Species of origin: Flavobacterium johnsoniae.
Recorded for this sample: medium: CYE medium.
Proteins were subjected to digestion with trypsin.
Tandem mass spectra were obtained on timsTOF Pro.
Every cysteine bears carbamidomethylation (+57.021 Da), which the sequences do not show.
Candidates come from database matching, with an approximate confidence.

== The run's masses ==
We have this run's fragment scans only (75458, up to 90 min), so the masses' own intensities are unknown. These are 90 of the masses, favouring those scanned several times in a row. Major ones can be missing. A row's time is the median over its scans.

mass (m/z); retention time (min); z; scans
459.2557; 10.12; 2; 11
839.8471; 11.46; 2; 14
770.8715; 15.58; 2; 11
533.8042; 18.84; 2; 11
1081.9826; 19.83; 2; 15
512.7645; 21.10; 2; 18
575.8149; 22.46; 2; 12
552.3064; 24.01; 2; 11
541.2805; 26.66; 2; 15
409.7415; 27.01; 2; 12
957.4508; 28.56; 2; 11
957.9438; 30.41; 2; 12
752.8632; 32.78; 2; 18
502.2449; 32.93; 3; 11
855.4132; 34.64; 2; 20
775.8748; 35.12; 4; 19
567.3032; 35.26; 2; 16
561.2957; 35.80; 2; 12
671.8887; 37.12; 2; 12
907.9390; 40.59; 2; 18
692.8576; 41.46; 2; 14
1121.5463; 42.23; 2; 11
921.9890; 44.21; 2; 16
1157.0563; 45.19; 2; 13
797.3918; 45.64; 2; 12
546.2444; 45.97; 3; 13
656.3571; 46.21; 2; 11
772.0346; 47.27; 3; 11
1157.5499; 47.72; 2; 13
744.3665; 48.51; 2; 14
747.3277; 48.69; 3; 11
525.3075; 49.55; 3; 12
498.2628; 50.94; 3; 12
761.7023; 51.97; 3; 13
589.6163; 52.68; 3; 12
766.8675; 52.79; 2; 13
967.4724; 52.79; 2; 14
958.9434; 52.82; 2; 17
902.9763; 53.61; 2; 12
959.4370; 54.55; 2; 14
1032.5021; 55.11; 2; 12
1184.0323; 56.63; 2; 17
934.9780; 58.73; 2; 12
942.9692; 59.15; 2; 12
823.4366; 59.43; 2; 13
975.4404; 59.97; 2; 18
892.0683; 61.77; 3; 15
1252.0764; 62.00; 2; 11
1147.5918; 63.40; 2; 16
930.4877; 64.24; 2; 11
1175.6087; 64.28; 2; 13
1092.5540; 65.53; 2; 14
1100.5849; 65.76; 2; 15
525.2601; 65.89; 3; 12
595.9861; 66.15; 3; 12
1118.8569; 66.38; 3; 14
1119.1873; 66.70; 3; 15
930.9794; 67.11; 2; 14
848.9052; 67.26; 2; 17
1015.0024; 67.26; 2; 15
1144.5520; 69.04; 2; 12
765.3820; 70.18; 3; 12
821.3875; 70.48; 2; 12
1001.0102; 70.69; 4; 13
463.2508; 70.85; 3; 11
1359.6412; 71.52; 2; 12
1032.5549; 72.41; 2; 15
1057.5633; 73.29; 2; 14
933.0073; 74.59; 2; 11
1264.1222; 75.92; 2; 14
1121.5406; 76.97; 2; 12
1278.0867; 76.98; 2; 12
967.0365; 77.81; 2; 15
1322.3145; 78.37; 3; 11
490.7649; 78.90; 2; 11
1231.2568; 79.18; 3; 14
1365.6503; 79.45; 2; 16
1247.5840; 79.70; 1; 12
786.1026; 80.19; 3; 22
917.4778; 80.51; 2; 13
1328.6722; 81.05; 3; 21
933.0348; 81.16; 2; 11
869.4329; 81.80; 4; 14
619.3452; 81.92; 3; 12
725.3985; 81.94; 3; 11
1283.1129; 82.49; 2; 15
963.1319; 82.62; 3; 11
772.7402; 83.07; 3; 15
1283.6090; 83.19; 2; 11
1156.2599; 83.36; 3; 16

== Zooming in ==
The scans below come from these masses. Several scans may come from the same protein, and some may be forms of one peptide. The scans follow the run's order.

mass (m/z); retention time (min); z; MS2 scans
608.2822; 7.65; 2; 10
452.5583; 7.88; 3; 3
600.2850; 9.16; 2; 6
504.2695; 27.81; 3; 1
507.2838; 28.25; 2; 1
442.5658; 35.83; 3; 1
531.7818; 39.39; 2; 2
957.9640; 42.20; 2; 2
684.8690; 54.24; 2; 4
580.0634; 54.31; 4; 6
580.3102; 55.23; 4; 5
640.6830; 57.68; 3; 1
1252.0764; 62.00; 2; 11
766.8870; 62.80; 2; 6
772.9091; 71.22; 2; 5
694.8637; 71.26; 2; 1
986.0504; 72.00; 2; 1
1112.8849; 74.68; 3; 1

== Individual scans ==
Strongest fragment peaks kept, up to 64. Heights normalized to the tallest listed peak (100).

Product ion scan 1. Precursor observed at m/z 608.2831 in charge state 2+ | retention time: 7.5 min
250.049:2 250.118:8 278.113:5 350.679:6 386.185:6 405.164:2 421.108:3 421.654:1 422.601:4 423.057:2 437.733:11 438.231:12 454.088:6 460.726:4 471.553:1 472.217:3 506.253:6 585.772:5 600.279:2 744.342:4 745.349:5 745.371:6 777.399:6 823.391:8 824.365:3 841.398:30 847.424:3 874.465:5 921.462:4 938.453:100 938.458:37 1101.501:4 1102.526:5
Peptide: NYPPGQHGM(ox)AK
Confidence: 0.90
From: Small ribosomal subunit protein uS4 (rpsD, A5FN16)
Fragment annotation: 744.342 y7; 841.398 y8; 938.453 y9; 1101.501 y10; 278.113 b2; 472.217 b4; 777.399 y8-CH4SO; 824.365 y8-NH3; 250.118 a2

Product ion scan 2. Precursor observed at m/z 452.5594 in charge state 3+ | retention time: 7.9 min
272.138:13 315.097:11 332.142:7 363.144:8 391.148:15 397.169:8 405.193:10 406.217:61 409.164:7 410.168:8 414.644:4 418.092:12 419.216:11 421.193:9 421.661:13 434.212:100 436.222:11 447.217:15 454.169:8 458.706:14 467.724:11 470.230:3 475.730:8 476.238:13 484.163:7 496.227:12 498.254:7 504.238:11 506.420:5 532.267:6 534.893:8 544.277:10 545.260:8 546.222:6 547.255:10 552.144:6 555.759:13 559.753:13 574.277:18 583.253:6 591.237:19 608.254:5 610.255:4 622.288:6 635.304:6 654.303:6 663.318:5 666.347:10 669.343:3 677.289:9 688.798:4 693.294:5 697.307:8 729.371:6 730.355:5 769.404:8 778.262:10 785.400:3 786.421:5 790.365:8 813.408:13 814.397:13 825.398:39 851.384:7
Peptide: RNYPPGQHGMAK
Confidence: 0.90
From: Small ribosomal subunit protein uS4 (rpsD, A5FN16)
Fragment annotation: 406.217 y4; 272.138 y5++; 825.398 y8; 434.212 b3; 813.408 b7; 475.730 b8++; 504.238 b9++; 654.303 y6-NH3; 785.400 a7; 608.254 internal-PGQHGM

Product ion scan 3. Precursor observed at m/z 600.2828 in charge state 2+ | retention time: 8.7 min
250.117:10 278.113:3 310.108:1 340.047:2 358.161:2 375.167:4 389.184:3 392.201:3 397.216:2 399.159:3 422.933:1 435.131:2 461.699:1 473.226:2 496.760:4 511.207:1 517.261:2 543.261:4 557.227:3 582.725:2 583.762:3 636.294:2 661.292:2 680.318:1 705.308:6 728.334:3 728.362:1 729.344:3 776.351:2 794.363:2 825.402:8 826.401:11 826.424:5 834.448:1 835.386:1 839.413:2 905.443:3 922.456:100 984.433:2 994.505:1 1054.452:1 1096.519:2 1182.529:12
Relative to scan 1, this peptide measures about 16.00 Da lighter. Shared peaks include that scan's b2. Moved by the same mass: scan 1's y8 to 825.402, y9 to 922.456.
Peptide: NYPPGQHGMAK
Confidence: 0.99
From: Small ribosomal subunit protein uS4 (rpsD, A5FN16)
Fragment annotation: 543.261 y5; 728.362 y7; 825.402 y8; 922.456 y9; 278.113 b2; 375.167 b3; 794.363 b7; 389.184 y4-NH3; 905.443 y9-NH3; 776.351 b7-H2O; 250.117 a2

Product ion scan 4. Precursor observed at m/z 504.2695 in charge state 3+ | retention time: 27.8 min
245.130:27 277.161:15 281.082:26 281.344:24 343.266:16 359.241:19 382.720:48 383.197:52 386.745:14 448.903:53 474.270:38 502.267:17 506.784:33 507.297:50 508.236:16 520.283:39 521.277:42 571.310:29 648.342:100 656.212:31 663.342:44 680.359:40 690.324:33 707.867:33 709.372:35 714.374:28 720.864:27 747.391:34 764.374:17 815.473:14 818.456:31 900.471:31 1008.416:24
Peptide: GKKSEYAVQLMEK
Confidence: 0.90
From: Small ribosomal subunit protein uS4 (rpsD, A5FN16)
Fragment annotation: 520.283 y4; 648.342 y5; 818.456 y7; 663.342 y11++; 502.267 y4-H2O

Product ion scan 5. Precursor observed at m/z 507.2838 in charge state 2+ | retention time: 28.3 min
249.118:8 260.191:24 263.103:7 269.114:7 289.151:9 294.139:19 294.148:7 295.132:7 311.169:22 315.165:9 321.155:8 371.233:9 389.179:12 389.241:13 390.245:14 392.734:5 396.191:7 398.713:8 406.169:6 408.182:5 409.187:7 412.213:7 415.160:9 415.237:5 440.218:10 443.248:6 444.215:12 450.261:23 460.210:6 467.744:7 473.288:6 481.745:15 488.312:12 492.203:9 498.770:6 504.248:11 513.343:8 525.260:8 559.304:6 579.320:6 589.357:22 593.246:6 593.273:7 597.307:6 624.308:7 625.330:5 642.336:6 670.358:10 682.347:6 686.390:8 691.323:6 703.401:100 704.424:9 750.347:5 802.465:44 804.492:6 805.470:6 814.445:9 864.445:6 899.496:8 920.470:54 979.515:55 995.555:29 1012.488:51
Peptide: NPVNTVEIK
Confidence: 0.99
From: Hypothetical lipoprotein (Fjoh_4720, A5FAP7)
Fragment annotation: 389.241 y3; 488.312 y4; 589.357 y5; 703.401 y6; 802.465 y7; 450.261 y8++; 311.169 b3; 625.330 b6; 371.233 y3-H2O; 392.734 y7-H2O++; 294.148 b3-NH3; 408.182 b4-NH3; 498.770 precursor-NH3++; 315.165 internal-VNT; 443.248 internal-TVEI

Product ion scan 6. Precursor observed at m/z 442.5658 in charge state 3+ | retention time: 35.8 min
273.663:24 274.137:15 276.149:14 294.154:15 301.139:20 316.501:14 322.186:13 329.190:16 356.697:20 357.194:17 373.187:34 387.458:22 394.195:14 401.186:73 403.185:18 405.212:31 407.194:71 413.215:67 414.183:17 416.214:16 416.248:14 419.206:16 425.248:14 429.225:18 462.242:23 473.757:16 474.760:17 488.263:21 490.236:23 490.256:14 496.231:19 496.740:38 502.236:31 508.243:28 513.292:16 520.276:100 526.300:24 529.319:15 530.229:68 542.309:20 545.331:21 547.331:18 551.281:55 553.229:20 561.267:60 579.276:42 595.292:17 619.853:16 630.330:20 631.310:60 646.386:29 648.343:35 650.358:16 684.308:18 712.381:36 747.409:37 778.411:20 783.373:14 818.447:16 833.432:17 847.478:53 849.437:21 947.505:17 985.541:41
Compared with scan 4, the neutral mass is about 185.11 Da lighter. Shared peaks include that scan's y4, y5 and y7.
Peptide: KSEYAVQLMEK
Confidence: 0.99
From: Small ribosomal subunit protein uS4 (rpsD, A5FN16)
Fragment annotation: 407.194 y3; 520.276 y4; 648.343 y5; 747.409 y6; 818.447 y7; 508.243 b4; 579.276 b5; 630.330 y5-H2O; 631.310 y5-NH3; 490.236 b4-H2O; 561.267 b5-H2O; 551.281 a5; 502.236 internal-QLME

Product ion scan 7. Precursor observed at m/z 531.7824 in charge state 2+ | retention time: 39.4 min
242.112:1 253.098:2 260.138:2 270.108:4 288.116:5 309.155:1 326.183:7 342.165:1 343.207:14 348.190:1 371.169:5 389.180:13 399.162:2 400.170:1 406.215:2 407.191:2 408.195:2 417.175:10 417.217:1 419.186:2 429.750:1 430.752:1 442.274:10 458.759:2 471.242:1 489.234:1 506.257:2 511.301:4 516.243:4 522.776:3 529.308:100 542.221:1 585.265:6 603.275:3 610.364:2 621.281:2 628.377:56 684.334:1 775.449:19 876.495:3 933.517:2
Peptide: EGTFVSVPAR
Confidence: 0.99
From: Small ribosomal subunit protein uS4 (rpsD, A5FN16)
Fragment annotation: 343.207 y3; 442.274 y4; 529.308 y5; 628.377 y6; 775.449 y7; 876.495 y8; 933.517 y9; 288.116 b3; 621.281 b6; 326.183 y3-NH3; 511.301 y5-H2O; 610.364 y6-H2O; 429.750 y8-H2O++; 270.108 b3-H2O; 417.175 b4-H2O; 516.243 b5-H2O; 603.275 b6-H2O; 522.776 precursor-H2O++; 348.190 internal-TFV

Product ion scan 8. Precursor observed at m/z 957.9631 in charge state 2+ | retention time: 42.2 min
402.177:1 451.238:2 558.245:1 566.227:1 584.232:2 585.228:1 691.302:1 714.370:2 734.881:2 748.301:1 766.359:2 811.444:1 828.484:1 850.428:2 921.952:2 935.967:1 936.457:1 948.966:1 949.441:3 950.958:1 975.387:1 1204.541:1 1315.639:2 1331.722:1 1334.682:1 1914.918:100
Peptide: TDTEHYNNIILNENPK
Confidence: 0.90
From: Hypothetical lipoprotein (Fjoh_4720, A5FAP7)
Fragment annotation: 714.370 y6; 734.881 y12++; 584.232 b5; 975.387 b8; 566.227 b5-H2O; 948.966 precursor-H2O++; 949.441 precursor-NH3++; 1914.918 precursor

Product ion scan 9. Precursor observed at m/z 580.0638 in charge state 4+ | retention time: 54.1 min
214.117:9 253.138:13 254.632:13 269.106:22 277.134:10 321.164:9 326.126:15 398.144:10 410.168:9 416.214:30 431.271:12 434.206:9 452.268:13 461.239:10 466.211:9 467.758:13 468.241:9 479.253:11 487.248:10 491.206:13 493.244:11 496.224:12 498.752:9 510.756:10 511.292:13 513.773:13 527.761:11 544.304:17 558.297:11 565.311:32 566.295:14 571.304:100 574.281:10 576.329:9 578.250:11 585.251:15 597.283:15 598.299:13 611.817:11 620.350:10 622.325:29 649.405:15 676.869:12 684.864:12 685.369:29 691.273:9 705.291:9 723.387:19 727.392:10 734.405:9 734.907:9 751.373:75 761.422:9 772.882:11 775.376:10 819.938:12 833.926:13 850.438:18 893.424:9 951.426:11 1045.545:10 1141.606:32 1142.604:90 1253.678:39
Peptide: HITVNGEVVNIPSYHLKPGDK
Confidence: 0.99
From: Small ribosomal subunit protein uS4 (rpsD, A5FN16)
Fragment annotation: 416.214 y4; 544.304 y5; 479.253 y8++; 1141.606 y10; 571.304 y10++; 684.864 y12++; 734.405 y13++; 727.392 y20+++; 565.311 b5; 622.325 b6; 751.373 b7; 850.438 b8; 513.773 y9-H2O++; 1045.545 b10-H2O; 461.239 internal-IPSY; 598.299 internal-PSYHL; 734.907 y13++ M+1

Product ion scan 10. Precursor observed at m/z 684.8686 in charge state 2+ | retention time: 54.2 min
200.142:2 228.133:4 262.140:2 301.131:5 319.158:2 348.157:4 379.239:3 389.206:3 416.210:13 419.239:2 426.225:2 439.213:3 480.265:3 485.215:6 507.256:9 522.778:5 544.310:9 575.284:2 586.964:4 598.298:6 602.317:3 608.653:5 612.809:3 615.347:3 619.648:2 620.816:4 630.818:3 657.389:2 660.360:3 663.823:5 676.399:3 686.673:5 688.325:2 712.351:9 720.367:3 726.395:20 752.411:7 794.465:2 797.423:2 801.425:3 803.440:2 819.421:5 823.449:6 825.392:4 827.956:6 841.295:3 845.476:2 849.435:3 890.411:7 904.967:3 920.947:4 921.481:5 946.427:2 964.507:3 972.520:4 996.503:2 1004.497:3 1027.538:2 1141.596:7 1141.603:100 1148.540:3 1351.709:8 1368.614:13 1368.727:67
Against scan 9, this peptide measures about 948.50 Da lighter. Shared peaks include scan 9's y4, y5 and y10.
Peptide: NIPSYHLKPGDK
Confidence: 0.99
From: Small ribosomal subunit protein uS4 (rpsD, A5FN16)
Fragment annotation: 262.140 y2; 319.158 y3; 416.210 y4; 544.310 y5; 657.389 y6; 794.465 y7; 522.778 y9++; 1141.603 y10; 228.133 b2; 575.284 b5; 712.351 b6; 1027.538 y9-NH3; 348.157 b6-NH3++; 200.142 a2; 1368.727 precursor; 485.215 internal-PSYH; 598.298 internal-PSYHL; 726.395 internal-PSYHLK

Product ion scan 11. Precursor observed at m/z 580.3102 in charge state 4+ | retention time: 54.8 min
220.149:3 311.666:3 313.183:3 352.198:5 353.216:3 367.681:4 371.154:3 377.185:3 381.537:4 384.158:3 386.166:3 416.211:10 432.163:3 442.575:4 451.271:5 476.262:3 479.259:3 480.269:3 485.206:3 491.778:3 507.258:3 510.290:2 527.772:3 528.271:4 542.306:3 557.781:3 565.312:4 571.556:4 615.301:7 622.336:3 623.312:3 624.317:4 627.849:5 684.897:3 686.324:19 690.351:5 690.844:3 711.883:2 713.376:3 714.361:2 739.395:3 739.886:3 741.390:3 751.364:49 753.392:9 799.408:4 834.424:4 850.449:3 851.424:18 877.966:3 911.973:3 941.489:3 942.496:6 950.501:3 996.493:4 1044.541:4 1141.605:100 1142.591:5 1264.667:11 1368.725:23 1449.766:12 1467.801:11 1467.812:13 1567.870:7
Peptide: HITVNGEVVNIPSYHLKPGDK as its M+1 isotope
Confidence: 0.15
Not ruled out: HITVN(deam)GEVVNIPSYHLKPGDK (0.05)
From: Small ribosomal subunit protein uS4 (rpsD, A5FN16), if the peptide is right
Fragment annotation for the leading candidate: 416.211 y4; 479.259 y8++; 1044.541 y9; 1141.605 y10; 627.849 y11++; 1368.725 y12; 1467.801 y13; 352.198 b3; 451.271 b4; 565.312 b5; 622.336 b6; 311.666 b6++; 751.364 b7; 850.449 b8; 1449.766 y13-H2O; 367.681 b7-NH3++; 753.392 b14-H2O++; 942.496 b17-H2O++; 542.306 internal-YHLK

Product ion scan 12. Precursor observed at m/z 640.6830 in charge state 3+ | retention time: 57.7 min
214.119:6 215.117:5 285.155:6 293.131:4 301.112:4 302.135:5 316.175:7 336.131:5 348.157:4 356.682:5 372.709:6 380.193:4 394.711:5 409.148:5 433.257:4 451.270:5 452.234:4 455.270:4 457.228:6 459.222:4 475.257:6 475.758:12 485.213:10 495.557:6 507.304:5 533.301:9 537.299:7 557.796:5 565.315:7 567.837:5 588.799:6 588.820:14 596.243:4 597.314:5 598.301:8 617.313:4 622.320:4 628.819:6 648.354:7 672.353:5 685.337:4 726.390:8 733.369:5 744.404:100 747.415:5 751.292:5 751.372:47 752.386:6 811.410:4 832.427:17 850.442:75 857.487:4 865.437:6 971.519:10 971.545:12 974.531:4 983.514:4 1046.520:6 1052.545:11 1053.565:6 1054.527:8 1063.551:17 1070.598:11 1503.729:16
Against scan 9, the neutral mass is about 397.20 Da lighter. Recurring here: that scan's b5, b7 and b8. Moved by the same mass, divided by the ion's charge: that scan's y10 to 744.404 (y6 here), y10++ to 372.709 (y6++ here).
Peptide: HITVNGEVVNIPSYHLK
Confidence: 0.99
From: Small ribosomal subunit protein uS4 (rpsD, A5FN16)
Fragment annotation: 744.404 y6; 372.709 y6++; 857.487 y7; 971.519 y8; 1070.598 y9; 451.270 b4; 565.315 b5; 751.372 b7; 850.442 b8; 475.257 b9++; 1063.551 b10; 588.820 b11++; 726.390 y6-H2O; 1053.565 y9-NH3; 433.257 b4-H2O; 733.369 b7-H2O; 832.427 b8-H2O; 1046.520 b10-NH3; 672.353 b13-NH3++; 214.119 internal-VN; 301.112 internal-NGE; 348.157 internal-PSY; 485.213 internal-PSYH; 598.301 internal-PSYHL

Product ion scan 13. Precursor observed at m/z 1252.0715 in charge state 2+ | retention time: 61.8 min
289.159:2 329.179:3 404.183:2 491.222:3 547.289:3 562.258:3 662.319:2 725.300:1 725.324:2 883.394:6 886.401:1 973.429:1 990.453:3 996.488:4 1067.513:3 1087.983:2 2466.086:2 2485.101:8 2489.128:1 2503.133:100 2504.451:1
Peptide: AKQSM(ox)DWIAQNM(ox)QGWFNYPR
Confidence: 0.50
Not ruled out: TNIFADDNVSSSNAALGTYASNNR as its M+1 isotope (0.15)
Different peptides fit this precursor.
From: Luciferase-like domain-containing protein (BKM63_16105, A0A1J7BNY4), if the peptide is right
Fragment annotation for the leading candidate: 1067.513 y8; 562.258 b5; 2503.133 precursor

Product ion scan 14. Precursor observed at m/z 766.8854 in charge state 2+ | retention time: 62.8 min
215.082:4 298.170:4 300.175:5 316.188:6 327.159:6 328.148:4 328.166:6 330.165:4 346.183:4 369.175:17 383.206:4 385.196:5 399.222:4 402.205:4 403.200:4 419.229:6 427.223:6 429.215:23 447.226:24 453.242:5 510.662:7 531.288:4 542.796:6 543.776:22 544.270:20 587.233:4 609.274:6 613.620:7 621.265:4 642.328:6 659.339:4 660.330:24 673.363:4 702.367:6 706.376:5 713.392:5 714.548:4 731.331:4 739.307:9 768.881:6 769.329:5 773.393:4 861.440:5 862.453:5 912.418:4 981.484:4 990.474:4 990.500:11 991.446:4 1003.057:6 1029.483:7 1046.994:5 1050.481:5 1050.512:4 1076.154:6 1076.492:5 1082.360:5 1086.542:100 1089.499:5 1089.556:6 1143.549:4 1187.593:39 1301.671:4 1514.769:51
Peptide: MTLTPETVENLER
Confidence: 0.90
From: Protein BatD (SAMN05444388_10997, A0A1M5S3V5)
Fragment annotation: 531.288 y4; 660.330 y5; 1086.542 y9; 543.776 y9++; 1187.593 y10; 346.183 b3; 447.226 b4; 642.328 y5-H2O; 215.082 b2-H2O; 328.166 b3-H2O; 429.215 b4-H2O; 419.229 a4; 316.188 internal-TLT; 328.148 internal-TPE; 330.165 internal-ETV

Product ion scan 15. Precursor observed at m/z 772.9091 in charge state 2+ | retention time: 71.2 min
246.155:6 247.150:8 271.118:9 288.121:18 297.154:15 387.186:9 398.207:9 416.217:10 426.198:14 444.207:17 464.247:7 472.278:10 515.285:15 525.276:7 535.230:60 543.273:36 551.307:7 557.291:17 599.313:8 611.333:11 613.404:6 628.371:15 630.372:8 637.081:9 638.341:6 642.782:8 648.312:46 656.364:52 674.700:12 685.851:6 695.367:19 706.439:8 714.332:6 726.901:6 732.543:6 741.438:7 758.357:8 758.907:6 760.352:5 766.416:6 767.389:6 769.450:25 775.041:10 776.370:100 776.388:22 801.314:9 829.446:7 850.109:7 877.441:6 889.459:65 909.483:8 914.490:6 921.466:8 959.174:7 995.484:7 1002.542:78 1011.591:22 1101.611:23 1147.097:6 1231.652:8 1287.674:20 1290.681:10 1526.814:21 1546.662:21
Peptide: GVTGEVLLQLCEAR
Confidence: 0.99
From: Small ribosomal subunit protein uS4 (rpsD, A5FN16)
Fragment annotation: 246.155 y2; 535.230 y4; 648.312 y5; 776.370 y6; 889.459 y7; 1002.542 y8; 1101.611 y9; 551.307 y9++; 1287.674 y11; 444.207 b5; 543.273 b6; 656.364 b7; 769.450 b8; 758.357 y6-H2O; 685.851 y12-H2O++; 297.154 b4-H2O; 426.198 b5-H2O; 525.276 b6-H2O; 638.341 b7-H2O; 416.217 a5; 515.285 a6; 628.371 a7; 288.121 internal-TGE; 387.186 internal-VTGE

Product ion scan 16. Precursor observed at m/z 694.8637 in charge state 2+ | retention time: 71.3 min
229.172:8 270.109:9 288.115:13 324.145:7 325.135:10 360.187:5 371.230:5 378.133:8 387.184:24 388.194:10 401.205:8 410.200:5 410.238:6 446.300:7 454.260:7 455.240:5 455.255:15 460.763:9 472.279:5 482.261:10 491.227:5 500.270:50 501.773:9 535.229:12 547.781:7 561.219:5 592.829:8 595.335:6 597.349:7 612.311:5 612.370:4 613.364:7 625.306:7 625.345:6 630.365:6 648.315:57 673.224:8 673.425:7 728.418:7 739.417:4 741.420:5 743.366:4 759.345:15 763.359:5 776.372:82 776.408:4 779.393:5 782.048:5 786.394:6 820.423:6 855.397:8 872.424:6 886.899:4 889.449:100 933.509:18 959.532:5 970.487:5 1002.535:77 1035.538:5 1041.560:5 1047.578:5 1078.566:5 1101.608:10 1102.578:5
Compared with scan 15, this peptide measures about 156.09 Da lighter. Recurring here: that scan's y4, y5, y6, y7, y8 and y9. Moved by the same mass: that scan's b5 to 288.115 (b3 here), b6 to 387.184 (b4 here), b7 to 500.270 (b5 here), b8 to 613.364 (b6 here).
Peptide: TGEVLLQLCEAR
Confidence: 0.99
From: Small ribosomal subunit protein uS4 (rpsD, A5FN16)
Fragment annotation: 535.229 y4; 648.315 y5; 776.372 y6; 889.449 y7; 1002.535 y8; 501.773 y8++; 1101.608 y9; 288.115 b3; 387.184 b4; 500.270 b5; 613.364 b6; 741.420 b7; 759.345 y6-NH3; 872.424 y7-NH3; 270.109 b3-H2O; 482.261 b5-H2O; 595.335 b6-H2O; 472.279 a5

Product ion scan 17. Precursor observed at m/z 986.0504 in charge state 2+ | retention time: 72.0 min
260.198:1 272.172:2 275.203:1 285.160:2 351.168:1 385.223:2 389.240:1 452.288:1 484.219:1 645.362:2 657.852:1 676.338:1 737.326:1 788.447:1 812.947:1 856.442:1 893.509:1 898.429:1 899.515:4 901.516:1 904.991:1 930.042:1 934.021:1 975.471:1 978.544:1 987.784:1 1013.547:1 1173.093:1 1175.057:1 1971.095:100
Peptide: NAVIGLDFKNPVNTVEIK
Confidence: 0.90
From: Hypothetical lipoprotein (Fjoh_4720, A5FAP7)
Fragment annotation: 260.198 y2; 389.240 y3; 899.515 y8; 1013.547 y9; 893.509 y16++; 285.160 b3; 856.442 b16++; 1971.095 precursor

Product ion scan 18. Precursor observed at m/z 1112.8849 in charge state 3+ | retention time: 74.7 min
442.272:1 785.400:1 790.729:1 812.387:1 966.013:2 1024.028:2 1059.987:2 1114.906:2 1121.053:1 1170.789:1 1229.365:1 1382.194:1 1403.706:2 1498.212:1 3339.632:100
Peptide: SLSNSSHVYEWITWNNDLKEGTFVSVPAR
Confidence: 0.60
From: Small ribosomal subunit protein uS4 (rpsD, A5FN16), if the peptide is right
Fragment annotation: 442.272 y4; 1024.028 y18++; 812.387 b8

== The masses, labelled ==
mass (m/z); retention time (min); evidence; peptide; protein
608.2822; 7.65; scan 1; NYPPGQHGM(ox)AK; rpsD
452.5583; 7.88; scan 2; RNYPPGQHGMAK; rpsD
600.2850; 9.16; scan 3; NYPPGQHGMAK; rpsD
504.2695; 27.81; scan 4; GKKSEYAVQLMEK; rpsD
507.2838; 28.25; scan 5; NPVNTVEIK; Hypothetical lipoprotein (A5FAP7)
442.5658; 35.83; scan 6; KSEYAVQLMEK; rpsD
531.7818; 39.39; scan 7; EGTFVSVPAR; rpsD
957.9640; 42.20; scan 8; TDTEHYNNIILNENPK; Hypothetical lipoprotein (A5FAP7)
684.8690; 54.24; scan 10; NIPSYHLKPGDK; rpsD
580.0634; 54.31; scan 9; HITVNGEVVNIPSYHLKPGDK; rpsD
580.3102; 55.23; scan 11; HITVNGEVVNIPSYHLKPGDK as its M+1 isotope (only a guess); rpsD, if the peptide is right
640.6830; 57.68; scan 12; HITVNGEVVNIPSYHLK; rpsD
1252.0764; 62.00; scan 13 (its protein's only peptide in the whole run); AKQSM(ox)DWIAQNM(ox)QGWFNYPR (uncertain); Luciferase-like domain-containing protein (A0A1J7BNY4), if the peptide is right (rests on one peptide)
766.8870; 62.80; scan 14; MTLTPETVENLER; Protein BatD (A0A1M5S3V5)
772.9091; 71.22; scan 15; GVTGEVLLQLCEAR; rpsD
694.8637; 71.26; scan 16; TGEVLLQLCEAR; rpsD
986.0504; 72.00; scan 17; NAVIGLDFKNPVNTVEIK; Hypothetical lipoprotein (A5FAP7)
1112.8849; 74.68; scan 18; SLSNSSHVYEWITWNNDLKEGTFVSVPAR (uncertain); rpsD, if the peptide is right

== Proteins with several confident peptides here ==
- Scans 1, 2, 3, 4, 6, 7, 9, 10, 12, 15 and 16: 10 peptides of Small ribosomal subunit protein uS4 (rpsD, A5FN16). These scans cover residues 29-40, 43-55, 81-94, 119-139 and 174-183 of its 201 residues. Scans 11 and 18 may belong here too.
- Scans 5, 8 and 17: 3 peptides of Hypothetical lipoprotein (Fjoh_4720, A5FAP7). These scans cover residues 290-307 and 435-450 of its 503 residues.